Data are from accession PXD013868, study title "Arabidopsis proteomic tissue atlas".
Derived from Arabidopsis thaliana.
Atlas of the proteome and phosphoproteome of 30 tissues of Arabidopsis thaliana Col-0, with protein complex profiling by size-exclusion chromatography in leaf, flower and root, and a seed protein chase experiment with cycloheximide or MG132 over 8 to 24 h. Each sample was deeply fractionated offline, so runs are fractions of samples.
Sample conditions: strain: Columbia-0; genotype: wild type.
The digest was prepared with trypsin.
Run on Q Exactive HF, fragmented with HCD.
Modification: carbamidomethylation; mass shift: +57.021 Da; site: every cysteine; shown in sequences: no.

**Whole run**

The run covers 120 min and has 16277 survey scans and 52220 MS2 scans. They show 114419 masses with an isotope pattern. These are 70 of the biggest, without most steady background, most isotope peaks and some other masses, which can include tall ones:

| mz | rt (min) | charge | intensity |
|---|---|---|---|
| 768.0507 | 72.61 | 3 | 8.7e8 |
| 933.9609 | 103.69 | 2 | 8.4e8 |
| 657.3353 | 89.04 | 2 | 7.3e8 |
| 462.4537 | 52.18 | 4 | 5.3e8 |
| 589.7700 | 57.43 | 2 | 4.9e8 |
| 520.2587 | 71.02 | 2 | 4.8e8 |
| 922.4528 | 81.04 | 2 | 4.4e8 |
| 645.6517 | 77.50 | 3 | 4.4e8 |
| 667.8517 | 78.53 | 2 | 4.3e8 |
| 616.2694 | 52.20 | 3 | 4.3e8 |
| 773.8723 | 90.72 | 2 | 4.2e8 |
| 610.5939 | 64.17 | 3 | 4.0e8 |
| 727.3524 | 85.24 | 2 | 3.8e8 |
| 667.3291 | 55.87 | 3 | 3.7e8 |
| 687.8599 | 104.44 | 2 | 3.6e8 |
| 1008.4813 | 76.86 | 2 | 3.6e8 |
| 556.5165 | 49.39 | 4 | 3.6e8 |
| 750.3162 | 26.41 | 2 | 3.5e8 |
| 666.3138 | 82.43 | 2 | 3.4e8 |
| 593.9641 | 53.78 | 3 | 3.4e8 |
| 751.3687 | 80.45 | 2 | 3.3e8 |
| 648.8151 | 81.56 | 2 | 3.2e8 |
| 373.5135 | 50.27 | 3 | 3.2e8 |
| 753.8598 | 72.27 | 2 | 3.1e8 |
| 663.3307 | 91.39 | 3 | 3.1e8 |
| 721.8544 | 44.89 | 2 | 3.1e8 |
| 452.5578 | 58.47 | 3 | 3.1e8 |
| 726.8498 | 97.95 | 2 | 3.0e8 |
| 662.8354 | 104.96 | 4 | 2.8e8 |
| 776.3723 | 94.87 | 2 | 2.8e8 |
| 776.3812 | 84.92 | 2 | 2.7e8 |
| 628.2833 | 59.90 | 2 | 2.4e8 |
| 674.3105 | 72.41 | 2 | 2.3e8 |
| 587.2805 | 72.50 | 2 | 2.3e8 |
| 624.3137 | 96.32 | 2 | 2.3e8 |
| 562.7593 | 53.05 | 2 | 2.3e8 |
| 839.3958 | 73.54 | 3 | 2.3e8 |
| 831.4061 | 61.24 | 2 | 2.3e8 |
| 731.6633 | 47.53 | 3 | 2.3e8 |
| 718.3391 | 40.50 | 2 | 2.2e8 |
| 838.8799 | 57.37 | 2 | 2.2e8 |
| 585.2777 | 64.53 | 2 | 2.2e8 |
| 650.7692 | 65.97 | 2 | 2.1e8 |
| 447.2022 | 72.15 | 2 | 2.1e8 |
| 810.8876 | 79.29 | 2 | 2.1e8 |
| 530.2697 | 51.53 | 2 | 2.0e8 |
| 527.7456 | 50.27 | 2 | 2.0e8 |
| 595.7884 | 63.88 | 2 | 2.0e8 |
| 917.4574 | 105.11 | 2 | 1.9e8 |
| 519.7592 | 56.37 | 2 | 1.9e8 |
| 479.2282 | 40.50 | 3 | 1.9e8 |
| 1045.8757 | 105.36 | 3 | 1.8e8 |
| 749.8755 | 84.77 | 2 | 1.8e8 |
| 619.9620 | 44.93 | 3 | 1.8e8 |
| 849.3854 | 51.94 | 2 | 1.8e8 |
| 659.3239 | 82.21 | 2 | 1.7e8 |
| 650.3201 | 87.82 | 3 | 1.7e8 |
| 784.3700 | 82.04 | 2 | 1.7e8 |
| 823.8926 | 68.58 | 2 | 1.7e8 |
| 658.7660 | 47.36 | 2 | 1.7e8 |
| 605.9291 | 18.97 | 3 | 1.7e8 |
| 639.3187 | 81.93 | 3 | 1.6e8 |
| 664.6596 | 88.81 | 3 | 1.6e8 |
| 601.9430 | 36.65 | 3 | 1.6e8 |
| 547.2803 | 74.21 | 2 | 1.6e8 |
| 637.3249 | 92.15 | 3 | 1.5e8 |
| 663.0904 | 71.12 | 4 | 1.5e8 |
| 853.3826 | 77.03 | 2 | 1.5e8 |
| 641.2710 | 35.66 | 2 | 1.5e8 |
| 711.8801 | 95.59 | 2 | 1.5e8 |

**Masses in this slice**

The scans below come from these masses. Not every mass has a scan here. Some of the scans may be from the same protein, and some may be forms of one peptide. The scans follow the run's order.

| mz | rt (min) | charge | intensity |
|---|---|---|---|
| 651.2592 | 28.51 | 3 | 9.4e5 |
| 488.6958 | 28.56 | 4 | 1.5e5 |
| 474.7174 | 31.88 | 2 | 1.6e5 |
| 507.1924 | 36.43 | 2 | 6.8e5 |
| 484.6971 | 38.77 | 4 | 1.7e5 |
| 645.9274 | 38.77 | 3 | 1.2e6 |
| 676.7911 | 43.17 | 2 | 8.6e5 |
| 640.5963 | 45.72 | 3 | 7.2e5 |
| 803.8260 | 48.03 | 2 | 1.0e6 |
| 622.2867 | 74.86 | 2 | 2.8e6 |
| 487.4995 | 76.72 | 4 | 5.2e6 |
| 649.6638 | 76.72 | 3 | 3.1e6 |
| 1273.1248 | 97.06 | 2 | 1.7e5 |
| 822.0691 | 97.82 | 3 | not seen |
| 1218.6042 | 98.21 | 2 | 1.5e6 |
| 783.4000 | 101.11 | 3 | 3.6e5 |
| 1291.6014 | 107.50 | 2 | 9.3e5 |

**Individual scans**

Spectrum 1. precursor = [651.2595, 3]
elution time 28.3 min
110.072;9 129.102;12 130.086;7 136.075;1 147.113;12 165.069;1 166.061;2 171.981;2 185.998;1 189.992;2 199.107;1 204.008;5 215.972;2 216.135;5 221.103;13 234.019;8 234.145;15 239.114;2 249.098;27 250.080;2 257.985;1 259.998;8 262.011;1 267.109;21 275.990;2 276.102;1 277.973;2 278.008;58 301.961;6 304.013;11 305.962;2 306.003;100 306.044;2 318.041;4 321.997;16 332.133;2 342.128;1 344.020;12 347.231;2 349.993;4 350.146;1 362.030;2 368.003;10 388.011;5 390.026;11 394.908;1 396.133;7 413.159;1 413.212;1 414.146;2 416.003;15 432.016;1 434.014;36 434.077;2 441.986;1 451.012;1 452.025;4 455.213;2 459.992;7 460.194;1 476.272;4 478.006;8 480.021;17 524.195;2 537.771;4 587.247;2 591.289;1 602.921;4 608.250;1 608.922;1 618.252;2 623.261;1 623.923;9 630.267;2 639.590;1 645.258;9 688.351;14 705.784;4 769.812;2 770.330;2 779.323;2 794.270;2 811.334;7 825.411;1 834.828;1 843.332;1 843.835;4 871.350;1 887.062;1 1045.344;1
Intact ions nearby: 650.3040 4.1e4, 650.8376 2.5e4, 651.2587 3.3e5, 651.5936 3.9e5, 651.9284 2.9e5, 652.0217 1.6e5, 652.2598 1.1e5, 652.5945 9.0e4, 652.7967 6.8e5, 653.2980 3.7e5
Assignments: 147.113 (y1+ +K), 234.145 (y2+ +S), 347.231 (y3+ +I), 476.272 (y4+ +E), 688.351 (y6+ +PD), 825.411 (y7+ +H), 413.212 (y7++), 705.784 (y11++), 769.812 (y12++ +Q), 843.332 (y13++ +M(+15.99)), 267.109 (b2+ +EH), 414.146 (b3+ +M(+15.99)), 129.102 (y1-H2O+), 130.086 (y1-NH3+), 216.135 (y2-H2O+), 811.334 (y13-CH4SO++), 834.828 (y13-NH3++), 249.098 (b2-H2O+), 350.146 (b3-CH4SO+), 396.133 (b3-H2O+), 524.195 (b4-H2O+), 794.270 (b12-H2O++), 239.114 (a2+), 645.258 (precursor-H2O+++), 342.128 (int. PDE), 413.159 (int. HM(+15.99)Q), 455.213 (int. PDEI), 110.072 (Imm-H), 136.075 (Imm-Y)
ID: EHM(+15.99)QYCM(+15.99)DHPDEISK - 99%

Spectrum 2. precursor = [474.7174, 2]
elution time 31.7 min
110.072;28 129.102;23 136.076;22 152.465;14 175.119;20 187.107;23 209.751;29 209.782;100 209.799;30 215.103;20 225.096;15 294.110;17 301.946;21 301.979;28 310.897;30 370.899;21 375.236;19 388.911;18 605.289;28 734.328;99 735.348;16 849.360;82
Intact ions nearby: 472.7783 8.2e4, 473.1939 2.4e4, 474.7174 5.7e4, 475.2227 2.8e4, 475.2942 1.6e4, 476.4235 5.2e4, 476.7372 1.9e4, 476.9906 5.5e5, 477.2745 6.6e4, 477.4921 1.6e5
Assignments: 175.119 (y1+ +R), 375.236 (y3+ +LS), 605.289 (y5+ +DD), 734.328 (y6+ +E), 849.360 (y7+ +D), 215.103 (b2+ +VD), 187.107 (a2+)
ID: VDEDDLSR - 99%

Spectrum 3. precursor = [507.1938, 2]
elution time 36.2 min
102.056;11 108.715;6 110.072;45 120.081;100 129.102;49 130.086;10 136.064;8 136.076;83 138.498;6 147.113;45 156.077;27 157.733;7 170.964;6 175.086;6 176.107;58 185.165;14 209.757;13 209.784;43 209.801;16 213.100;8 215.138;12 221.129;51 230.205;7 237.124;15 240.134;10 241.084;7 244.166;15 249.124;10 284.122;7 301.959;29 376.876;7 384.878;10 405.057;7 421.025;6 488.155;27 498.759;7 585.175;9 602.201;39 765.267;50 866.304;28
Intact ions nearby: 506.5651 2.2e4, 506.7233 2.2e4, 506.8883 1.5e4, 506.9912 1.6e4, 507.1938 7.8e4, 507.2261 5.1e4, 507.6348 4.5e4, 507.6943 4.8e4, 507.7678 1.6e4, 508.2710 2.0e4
Assignments: 156.077 (y1+ +H), 213.100 (y2+ +G), 488.155 (y4+ +CD), 602.201 (y5+ +N), 765.267 (y6+ +Y), 866.304 (y7+ +T), 249.124 (b2+ +FT), 585.175 (y5-NH3+), 221.129 (a2+), 110.072 (Imm-H), 120.081 (Imm-F), 136.076 (Imm-Y)
ID: FTYNCDGH - 99%

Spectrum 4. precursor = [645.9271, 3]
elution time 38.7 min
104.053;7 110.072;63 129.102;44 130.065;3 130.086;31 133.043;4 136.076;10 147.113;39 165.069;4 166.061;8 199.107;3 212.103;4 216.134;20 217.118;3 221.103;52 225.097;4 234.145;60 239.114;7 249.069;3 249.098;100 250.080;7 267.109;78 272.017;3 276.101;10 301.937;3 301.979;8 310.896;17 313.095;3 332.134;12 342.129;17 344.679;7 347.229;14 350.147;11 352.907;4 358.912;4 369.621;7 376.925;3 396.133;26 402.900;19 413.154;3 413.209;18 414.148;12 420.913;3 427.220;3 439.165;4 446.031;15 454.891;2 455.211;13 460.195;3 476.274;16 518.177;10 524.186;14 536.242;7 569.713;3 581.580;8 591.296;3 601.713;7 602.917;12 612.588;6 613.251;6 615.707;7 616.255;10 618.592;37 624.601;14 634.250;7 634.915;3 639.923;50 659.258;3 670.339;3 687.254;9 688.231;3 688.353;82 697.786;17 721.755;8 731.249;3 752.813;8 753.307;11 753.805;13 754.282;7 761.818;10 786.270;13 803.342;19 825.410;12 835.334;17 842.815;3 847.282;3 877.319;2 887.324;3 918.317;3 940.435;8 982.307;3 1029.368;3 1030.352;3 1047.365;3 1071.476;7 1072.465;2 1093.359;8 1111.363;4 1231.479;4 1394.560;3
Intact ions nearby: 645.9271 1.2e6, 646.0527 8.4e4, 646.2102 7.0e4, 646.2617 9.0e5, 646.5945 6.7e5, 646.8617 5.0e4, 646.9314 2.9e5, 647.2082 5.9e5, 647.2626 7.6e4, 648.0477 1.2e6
Relative to scan 1, the neutral mass is about 16.00 Da lighter. The peaks in common include scan 1's b3+, y1+, y2+, y3+, y4+, y6+, y7+ and y7++. Shifted by that mass, divided by the ion's charge: scan 1's y11++ to 697.786, y12++ to 761.818, y13++ to 835.334.
Assignments: 147.113 (y1+ +K), 234.145 (y2+ +S), 347.229 (y3+ +I), 476.274 (y4+ +E), 591.296 (y5+ +D), 688.353 (y6+ +P), 344.679 (y6++), 825.410 (y7+ +H), 413.209 (y7++), 940.435 (y8+ +D), 1071.476 (y9+ +M), 536.242 (y9++), 616.255 (y10++ +C), 1394.560 (y11+ +Y), 697.786 (y11++), 761.818 (y12++ +Q), 835.334 (y13++ +M(+15.99)), 602.917 (y14+++ +H), 267.109 (b2+ +EH), 414.148 (b3+ +M(+15.99)), 1111.363 (b8+), 129.102 (y1-H2O+), 130.086 (y1-NH3+), 216.134 (y2-H2O+), 217.118 (y2-NH3+), 670.339 (y6-H2O+), 752.813 (y12-H2O++), 753.307 (y12-NH3++), 249.098 (b2-H2O+), 350.147 (b3-CH4SO+), 396.133 (b3-H2O+), 524.186 (b4-H2O+), 687.254 (b5-H2O+), 847.282 (b6-H2O+), 1047.365 (b8-CH4SO+), 1093.359 (b8-H2O+), 615.707 (b9-H2O++), 721.755 (b11-H2O++), 786.270 (b12-H2O++), 842.815 (b13-H2O++), 239.114 (a2+), 639.923 (precursor-H2O+++), 276.101 (int. M(+15.99)Q), 342.129 (int. PDE), 439.165 (int. M(+15.99)QY), 455.211 (int. PDEI), 104.053 (Imm-M), 110.072 (Imm-H), 133.043 (Imm-C(cam)), 136.076 (Imm-Y), 753.805 (y12-NH3++ 13C)
ID: EHM(+15.99)QYCMDHPDEISK - 99%

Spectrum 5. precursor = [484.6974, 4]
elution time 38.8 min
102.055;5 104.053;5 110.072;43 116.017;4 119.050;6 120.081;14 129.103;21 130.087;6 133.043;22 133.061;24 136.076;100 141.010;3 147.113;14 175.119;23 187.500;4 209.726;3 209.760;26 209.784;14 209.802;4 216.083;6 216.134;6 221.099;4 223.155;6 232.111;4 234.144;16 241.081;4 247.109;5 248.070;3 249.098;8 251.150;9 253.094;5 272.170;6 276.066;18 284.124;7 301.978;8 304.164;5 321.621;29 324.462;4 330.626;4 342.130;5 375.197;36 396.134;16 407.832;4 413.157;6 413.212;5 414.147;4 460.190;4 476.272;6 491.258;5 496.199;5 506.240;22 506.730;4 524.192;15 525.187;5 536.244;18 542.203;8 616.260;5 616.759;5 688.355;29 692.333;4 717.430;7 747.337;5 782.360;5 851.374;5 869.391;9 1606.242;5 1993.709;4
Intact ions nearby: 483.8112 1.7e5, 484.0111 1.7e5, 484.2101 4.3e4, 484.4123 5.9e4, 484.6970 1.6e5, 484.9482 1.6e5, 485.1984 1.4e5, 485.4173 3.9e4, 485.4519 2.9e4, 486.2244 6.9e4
The same neutral mass as scan 4, at another charge and at about the same time. The peaks in common include that scan's b3+, y1+, y2+, y4+, y6+, y7++, y9++ and y10++.
Assignments: 147.113 (y1+ +K), 234.144 (y2+ +S), 476.272 (y4+ +EI), 688.355 (y6+ +PD), 413.212 (y7++ +H), 536.244 (y9++ +MD), 616.260 (y10++ +C), 414.147 (b3+ +EHM(+15.99)), 542.203 (b4+ +Q), 129.103 (y1-H2O+), 130.087 (y1-NH3+), 216.134 (y2-H2O+), 249.098 (b2-H2O+), 396.134 (b3-H2O+), 524.192 (b4-H2O+), 102.055 (a1+), 253.094 (int. DH), 342.130 (int. PDE), 104.053 (Imm-M), 110.072 (Imm-H), 133.043 (Imm-C(cam)), 136.076 (Imm-Y), 616.759 (y10++ 13C)
ID: EHM(+15.99)QYCMDHPDEISK - 99%

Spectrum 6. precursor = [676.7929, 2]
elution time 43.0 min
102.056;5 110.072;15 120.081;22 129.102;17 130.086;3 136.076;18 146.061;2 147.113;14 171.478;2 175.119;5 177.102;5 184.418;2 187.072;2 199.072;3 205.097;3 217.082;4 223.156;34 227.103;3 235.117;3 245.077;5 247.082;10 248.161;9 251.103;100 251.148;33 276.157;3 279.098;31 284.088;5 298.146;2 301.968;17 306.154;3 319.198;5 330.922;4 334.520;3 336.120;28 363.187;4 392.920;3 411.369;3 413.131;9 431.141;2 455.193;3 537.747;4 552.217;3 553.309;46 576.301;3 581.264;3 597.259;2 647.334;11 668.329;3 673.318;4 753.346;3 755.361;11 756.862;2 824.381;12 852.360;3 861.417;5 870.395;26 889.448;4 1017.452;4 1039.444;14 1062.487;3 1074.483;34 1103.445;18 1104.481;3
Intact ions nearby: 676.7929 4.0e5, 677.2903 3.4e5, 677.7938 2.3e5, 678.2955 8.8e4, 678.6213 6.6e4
Assignments: 147.113 (y1+ +K), 248.161 (y2+ +T), 319.198 (y3+ +A), 553.309 (y5+ +PH), 668.329 (y6+ +D), 755.361 (y7+ +S), 870.395 (y8+ +D), 1074.483 (y10+ +GF), 537.747 (y10++), 279.098 (b2+ +DY), 336.120 (b3+ +G), 129.102 (y1-H2O+), 130.086 (y1-NH3+), 251.103 (a2+), 177.102 (int. GF-CO), 205.097 (int. GF), 235.117 (int. PH), 306.154 (int. PHA), 110.072 (Imm-H), 120.081 (Imm-F), 136.076 (Imm-Y)
ID: DYGFDSDPHATK - 99%

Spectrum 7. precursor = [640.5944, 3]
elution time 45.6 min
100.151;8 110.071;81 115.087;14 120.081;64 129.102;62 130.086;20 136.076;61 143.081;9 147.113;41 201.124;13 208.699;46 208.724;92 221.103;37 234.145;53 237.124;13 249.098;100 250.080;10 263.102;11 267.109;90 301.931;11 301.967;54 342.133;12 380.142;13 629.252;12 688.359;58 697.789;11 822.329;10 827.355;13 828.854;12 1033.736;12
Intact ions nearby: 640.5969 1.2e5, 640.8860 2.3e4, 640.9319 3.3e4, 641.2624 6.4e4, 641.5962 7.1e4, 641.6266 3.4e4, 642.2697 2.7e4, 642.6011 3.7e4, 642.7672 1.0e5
Relative to scan 4, this peptide measures about 16.00 Da lighter. The peaks in common include that scan's b2+, y1+, y2+, y6+ and y11++.
Assignments: 147.113 (y1+ +K), 234.145 (y2+ +S), 688.359 (y6+), 697.789 (y11++), 827.355 (y13++ +MQ), 267.109 (b2+ +EH), 129.102 (y1-H2O+), 130.086 (y1-NH3+), 249.098 (b2-H2O+), 380.142 (b3-H2O+), 201.124 (int. IS), 342.133 (int. PDE), 110.071 (Imm-H), 136.076 (Imm-Y)
ID: EHMQYCMDHPDEISK - 90%

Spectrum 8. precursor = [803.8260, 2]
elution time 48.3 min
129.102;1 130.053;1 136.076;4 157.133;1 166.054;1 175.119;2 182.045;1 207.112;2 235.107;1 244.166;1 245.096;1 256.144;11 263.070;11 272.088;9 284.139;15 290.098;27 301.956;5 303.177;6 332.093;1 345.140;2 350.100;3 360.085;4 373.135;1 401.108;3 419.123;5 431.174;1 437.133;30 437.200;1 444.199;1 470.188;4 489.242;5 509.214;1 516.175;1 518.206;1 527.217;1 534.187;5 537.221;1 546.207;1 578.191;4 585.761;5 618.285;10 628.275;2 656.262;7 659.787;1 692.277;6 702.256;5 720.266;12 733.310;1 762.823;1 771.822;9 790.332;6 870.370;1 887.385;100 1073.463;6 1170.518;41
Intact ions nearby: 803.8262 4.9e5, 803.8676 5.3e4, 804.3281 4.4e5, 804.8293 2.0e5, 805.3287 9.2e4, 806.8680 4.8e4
Assignments: 175.119 (y1+ +R), 303.177 (y2+ +Q), 489.242 (y4+ +GE), 618.285 (y5+ +E), 733.310 (y6+ +D), 790.332 (y7+ +G), 887.385 (y8+ +P), 444.199 (y8++), 1073.463 (y9+ +W), 1170.518 (y10+ +P), 585.761 (y10++), 290.098 (b3+ +SSD), 437.133 (b4+ +M(+15.99)), 534.187 (b5+ +P), 720.266 (b6+ +W), 272.088 (b3-H2O+), 373.135 (b4-CH4SO+), 419.123 (b4-H2O+), 470.188 (b5-CH4SO+), 516.175 (b5-H2O+), 656.262 (b6-CH4SO+), 702.256 (b6-H2O+), 771.822 (precursor-CH4SO++), 245.096 (int. M(+15.99)P), 256.144 (int. PW-CO), 263.070 (int. DM(+15.99)), 284.139 (int. PW), 332.093 (int. SDM(+15.99)-H2O), 350.100 (int. SDM(+15.99)), 431.174 (int. M(+15.99)PW)
ID: SSDM(+15.99)PWPGDEGEQR - 99%

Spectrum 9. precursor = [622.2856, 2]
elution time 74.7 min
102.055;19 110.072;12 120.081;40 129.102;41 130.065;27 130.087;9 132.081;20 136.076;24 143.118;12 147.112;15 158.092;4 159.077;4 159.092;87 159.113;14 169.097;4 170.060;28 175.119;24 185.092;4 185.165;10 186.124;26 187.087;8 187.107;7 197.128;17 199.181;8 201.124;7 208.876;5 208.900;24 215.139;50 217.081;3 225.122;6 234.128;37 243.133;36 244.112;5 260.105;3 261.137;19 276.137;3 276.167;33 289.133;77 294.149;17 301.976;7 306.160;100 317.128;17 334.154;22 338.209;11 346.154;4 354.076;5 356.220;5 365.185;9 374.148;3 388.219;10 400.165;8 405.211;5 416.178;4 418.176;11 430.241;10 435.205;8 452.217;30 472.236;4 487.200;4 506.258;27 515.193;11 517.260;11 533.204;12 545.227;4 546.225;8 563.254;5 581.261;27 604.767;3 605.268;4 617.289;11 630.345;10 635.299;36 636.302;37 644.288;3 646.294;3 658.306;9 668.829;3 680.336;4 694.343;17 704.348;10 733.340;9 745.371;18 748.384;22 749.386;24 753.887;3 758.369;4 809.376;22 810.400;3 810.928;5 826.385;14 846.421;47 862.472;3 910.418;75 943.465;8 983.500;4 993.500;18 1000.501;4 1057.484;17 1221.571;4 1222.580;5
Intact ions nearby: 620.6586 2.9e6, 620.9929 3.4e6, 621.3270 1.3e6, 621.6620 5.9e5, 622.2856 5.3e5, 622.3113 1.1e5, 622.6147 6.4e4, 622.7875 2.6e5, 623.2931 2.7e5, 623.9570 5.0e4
Assignments: 147.112 (y1+ +K), 294.149 (y2+ +M(+15.99)), 365.185 (y3+ +A), 452.217 (y4+ +S), 581.261 (y5+ +E), 694.343 (y6+ +L), 809.376 (y7+ +D), 910.418 (y8+ +T), 1057.484 (y9+ +F), 334.154 (b2+ +WF), 435.205 (b3+ +T), 129.102 (y1-H2O+), 130.087 (y1-NH3+), 276.137 (y2-H2O+), 388.219 (y4-CH4SO+), 517.260 (y5-CH4SO+), 563.254 (y5-H2O+), 630.345 (y6-CH4SO+), 745.371 (y7-CH4SO+), 846.421 (y8-CH4SO+), 306.160 (a2+), 102.055 (Imm-E), 120.081 (Imm-F), 159.092 (Imm-W)
ID: WFTDLESAM(+15.99)K - 99%

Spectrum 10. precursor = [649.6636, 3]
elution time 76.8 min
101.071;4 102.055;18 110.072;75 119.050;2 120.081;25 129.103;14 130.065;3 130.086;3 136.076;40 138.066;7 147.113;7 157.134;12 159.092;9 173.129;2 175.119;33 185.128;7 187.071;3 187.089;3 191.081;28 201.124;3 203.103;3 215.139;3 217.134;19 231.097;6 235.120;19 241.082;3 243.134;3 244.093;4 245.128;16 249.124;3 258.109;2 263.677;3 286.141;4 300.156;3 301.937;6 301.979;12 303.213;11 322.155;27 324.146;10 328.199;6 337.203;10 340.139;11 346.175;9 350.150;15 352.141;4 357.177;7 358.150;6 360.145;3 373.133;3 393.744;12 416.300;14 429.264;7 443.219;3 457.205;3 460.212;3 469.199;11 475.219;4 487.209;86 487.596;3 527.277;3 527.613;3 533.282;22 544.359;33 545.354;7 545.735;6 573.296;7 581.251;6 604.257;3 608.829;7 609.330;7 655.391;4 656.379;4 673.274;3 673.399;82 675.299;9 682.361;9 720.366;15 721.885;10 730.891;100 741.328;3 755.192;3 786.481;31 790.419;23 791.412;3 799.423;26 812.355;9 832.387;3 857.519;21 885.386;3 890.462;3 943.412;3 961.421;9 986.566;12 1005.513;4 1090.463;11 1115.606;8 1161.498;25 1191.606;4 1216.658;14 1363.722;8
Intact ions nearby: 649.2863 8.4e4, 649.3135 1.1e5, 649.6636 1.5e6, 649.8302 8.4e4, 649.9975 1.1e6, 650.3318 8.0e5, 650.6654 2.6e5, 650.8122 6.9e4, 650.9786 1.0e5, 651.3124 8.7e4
Assignments: 175.119 (y1+ +R), 303.213 (y2+ +K), 416.300 (y3+ +I), 544.359 (y4+ +Q), 673.399 (y5+ +E), 337.203 (y5++), 786.481 (y6+ +I), 393.744 (y6++), 857.519 (y7+ +A), 429.264 (y7++), 986.566 (y8+ +E), 1115.606 (y9+ +E), 1216.658 (y10+ +T), 608.829 (y10++), 1363.722 (y11+ +F), 682.361 (y11++), 730.891 (y12++ +P), 487.596 (y12+++), 799.423 (y13++ +H), 533.282 (y13+++), 350.150 (b2+ +YW), 487.209 (b3+ +H), 832.387 (b6+ +PFT), 961.421 (b7+ +E), 1090.463 (b8+ +E), 545.735 (b8++), 1161.498 (b9+ +A), 581.251 (b9++), 655.391 (y5-H2O+), 656.379 (y5-NH3+), 328.199 (y5-H2O++), 721.885 (y12-H2O++), 790.419 (y13-H2O++), 469.199 (b3-H2O+), 943.412 (b7-H2O+), 322.155 (a2+), 157.134 (int. AI-CO), 185.128 (int. AI), 203.103 (int. TE-CO), 215.139 (int. IE-CO), 217.134 (int. PF-CO), 231.097 (int. TE), 235.120 (int. HP), 243.134 (int. IE), 245.128 (int. PF), 249.124 (int. FT), 258.109 (int. EQ), 324.146 (int. WH), 346.175 (int. PFT), 475.219 (int. PFTE), 604.257 (int. PFTEE), 675.299 (int. PFTEEA), 101.071 (Imm-Q), 102.055 (Imm-E), 110.072 (Imm-H), 120.081 (Imm-F), 136.076 (Imm-Y), 159.092 (Imm-W), 609.330 (y10++ 13C)
ID: YWHPFTEEAIEQIKR - 99%

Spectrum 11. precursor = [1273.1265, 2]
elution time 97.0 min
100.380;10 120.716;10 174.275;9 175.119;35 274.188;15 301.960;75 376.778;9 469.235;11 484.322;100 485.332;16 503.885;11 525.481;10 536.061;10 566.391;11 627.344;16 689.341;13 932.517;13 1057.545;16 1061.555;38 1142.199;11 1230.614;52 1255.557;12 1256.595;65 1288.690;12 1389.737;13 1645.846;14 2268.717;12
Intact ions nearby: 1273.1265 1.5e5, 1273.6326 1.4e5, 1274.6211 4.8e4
Assignments: 175.119 (y1+ +R), 274.188 (y2+ +V), 484.322 (y4+ +PI), 932.517 (y8+), 1061.555 (y9+ +Q(+0.98)), 1288.690 (y11+ +QV), 1389.737 (y12+ +T), 1645.846 (y15+ +ANA), 1057.545 (y19++)
ID: AGDSTPEELANATQVQ(+0.98)GDYLPIVR - 90%

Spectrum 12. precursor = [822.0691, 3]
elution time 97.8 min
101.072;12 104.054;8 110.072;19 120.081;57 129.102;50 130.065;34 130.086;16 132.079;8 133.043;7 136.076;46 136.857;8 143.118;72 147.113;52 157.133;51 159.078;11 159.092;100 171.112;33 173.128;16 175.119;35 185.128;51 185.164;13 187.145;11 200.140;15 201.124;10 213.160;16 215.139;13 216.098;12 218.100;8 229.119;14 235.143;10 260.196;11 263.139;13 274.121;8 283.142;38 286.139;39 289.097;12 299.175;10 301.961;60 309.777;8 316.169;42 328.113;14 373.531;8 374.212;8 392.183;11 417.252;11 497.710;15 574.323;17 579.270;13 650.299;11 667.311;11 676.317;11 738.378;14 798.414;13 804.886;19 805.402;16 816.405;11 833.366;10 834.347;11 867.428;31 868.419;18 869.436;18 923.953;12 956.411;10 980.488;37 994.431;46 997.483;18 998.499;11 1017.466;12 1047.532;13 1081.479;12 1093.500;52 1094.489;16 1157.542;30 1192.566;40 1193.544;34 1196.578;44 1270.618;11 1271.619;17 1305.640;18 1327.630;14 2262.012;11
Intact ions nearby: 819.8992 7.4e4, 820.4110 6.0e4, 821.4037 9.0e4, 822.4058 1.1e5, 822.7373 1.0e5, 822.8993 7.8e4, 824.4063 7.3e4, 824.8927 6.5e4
Assignments: 147.113 (y1+ +K), 260.196 (y2+ +I), 798.414 (y6+), 869.436 (y7+ +A), 997.483 (y8+ +Q), 1157.542 (y9+ +C), 579.270 (y9++), 1270.618 (y10+ +I), 667.311 (b6+), 994.431 (b9+ +PDD), 497.710 (b9++), 1093.500 (b10+ +V), 1192.566 (b11+ +V), 1305.640 (b12+ +I), 129.102 (y1-H2O+), 130.086 (y1-NH3+), 980.488 (y8-NH3+), 650.299 (b6-NH3+), 286.139 (int. TSP), 328.113 (int. PDD), 392.183 (int. DYI), 101.072 (Imm-Q), 104.054 (Imm-M), 110.072 (Imm-H), 133.043 (Imm-C(cam)), 136.076 (Imm-Y), 1271.619 (y10+ 13C)
ID: LHNNTSPDDVVICQALM(+15.99)DYIK as its M+2 isotope - 99%

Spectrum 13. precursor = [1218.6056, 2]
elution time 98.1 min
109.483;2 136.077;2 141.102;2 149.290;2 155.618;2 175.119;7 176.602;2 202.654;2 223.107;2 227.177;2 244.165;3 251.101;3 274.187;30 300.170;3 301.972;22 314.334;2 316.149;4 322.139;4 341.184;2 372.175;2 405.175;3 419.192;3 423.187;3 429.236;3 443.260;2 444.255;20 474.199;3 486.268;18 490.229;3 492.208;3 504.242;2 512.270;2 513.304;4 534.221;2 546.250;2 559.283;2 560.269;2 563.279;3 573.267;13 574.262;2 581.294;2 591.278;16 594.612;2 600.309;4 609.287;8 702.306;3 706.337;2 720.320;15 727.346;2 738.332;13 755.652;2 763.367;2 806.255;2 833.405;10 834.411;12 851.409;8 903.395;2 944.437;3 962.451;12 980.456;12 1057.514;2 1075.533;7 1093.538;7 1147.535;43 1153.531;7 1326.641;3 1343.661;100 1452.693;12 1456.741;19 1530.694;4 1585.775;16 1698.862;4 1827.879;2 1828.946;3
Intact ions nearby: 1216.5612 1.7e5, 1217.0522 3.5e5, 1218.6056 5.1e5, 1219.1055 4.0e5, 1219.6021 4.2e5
Assignments: 175.119 (y1+ +R), 274.187 (y2+ +V), 486.268 (y4+ +PD), 600.309 (y5+ +N), 763.367 (y6+ +Y), 834.411 (y7+ +A), 1147.535 (y10+ +PTD), 1343.661 (y12+ +PV), 1456.741 (y13+ +L), 1585.775 (y14+ +E), 1698.862 (y15+ +I), 251.101 (b2+ +SY), 322.139 (b3+ +A), 423.187 (b4+ +T), 609.287 (b6+ +SV), 738.332 (b7+ +E), 851.409 (b8+ +I), 980.456 (b9+ +E), 1093.538 (b10+ +L), 1326.641 (y12-NH3+), 405.175 (b4-H2O+), 492.208 (b5-H2O+), 591.278 (b6-H2O+), 720.320 (b7-H2O+), 833.405 (b8-H2O+), 962.451 (b9-H2O+), 1075.533 (b10-H2O+), 223.107 (a2+), 581.294 (a6+), 316.149 (int. SVE), 372.175 (int. EIE), 429.236 (int. SVEI), 136.077 (Imm-Y)
ID: SYATSVEIELPVPTDAYNPDVR - 99%

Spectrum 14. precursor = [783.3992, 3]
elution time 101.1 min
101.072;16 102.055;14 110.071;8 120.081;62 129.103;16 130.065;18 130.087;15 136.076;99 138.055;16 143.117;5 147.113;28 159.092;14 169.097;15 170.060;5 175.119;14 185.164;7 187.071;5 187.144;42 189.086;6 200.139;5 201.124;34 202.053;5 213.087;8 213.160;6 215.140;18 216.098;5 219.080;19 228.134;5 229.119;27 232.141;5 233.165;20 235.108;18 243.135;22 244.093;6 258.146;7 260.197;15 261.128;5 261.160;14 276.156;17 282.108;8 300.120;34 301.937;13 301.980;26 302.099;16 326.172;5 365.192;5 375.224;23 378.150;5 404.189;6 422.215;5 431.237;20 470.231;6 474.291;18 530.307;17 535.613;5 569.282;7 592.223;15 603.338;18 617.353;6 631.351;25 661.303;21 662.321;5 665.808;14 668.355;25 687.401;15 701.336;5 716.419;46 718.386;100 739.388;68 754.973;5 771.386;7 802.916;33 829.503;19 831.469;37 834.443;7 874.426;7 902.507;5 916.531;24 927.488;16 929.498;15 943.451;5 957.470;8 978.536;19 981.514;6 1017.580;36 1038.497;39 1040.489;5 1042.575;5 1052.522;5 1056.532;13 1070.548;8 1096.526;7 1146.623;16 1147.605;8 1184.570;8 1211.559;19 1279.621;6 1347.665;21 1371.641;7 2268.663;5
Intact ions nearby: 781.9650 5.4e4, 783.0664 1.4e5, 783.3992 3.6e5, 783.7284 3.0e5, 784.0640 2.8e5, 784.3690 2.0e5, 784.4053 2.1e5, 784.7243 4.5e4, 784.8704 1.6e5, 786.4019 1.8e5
Assignments: none
ID: no reliable match

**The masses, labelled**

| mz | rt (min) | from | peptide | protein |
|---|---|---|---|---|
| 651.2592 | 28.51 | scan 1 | EHM(+15.99)QYCM(+15.99)DHPDEISK | VAMP721 (or a close relative) |
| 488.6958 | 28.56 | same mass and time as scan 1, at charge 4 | EHM(+15.99)QYCM(+15.99)DHPDEISK | VAMP721 (or a close relative) |
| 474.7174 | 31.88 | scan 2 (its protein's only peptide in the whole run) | VDEDDLSR | CHMP1B (rests on one peptide) |
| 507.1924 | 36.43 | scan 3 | FTYNCDGH | VAMP721 (or a close relative) |
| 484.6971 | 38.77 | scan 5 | EHM(+15.99)QYCMDHPDEISK | VAMP721 (or a close relative) |
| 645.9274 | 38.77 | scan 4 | EHM(+15.99)QYCMDHPDEISK | VAMP721 (or a close relative) |
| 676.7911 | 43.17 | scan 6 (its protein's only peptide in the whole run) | DYGFDSDPHATK | AP2-like ethylene-responsive transcription factor SNZ (Q9LQ71) (rests on one peptide) |
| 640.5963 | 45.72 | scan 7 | EHMQYCMDHPDEISK | VAMP721 (or a close relative) |
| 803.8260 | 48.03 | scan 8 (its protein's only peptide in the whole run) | SSDM(+15.99)PWPGDEGEQR | GWD1 (rests on one peptide) |
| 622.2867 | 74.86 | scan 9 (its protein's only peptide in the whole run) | WFTDLESAM(+15.99)K | COG3 (rests on one peptide) |
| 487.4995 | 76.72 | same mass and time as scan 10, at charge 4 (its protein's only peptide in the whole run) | YWHPFTEEAIEQIKR | FC2 (rests on one peptide) |
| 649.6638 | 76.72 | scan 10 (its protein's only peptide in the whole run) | YWHPFTEEAIEQIKR | FC2 (rests on one peptide) |
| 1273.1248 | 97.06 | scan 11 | AGDSTPEELANATQVQ(+0.98)GDYLPIVR | RPL13B |
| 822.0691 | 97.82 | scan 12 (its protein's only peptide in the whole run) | LHNNTSPDDVVICQALM(+15.99)DYIK as its M+2 isotope | GWD1 (rests on one peptide) |
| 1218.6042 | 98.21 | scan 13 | SYATSVEIELPVPTDAYNPDVR | AP1M1 |
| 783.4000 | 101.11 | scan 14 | unknown | - |
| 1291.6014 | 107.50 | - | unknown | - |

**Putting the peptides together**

- Scans 1, 3, 4, 5 and 7: 2 peptides of Vesicle-associated membrane protein 721 (VAMP721, Q9ZTW3). These scans cover residues 46-53 and 116-130 of its 219 residues. Each could also come from a close relative.
- Scans 8 and 12: 2 peptides of Alpha-glucan water dikinase 1, chloroplastic (GWD1, Q9SAC6). These scans cover residues 631-651 and 1181-1194 of its 1399 residues.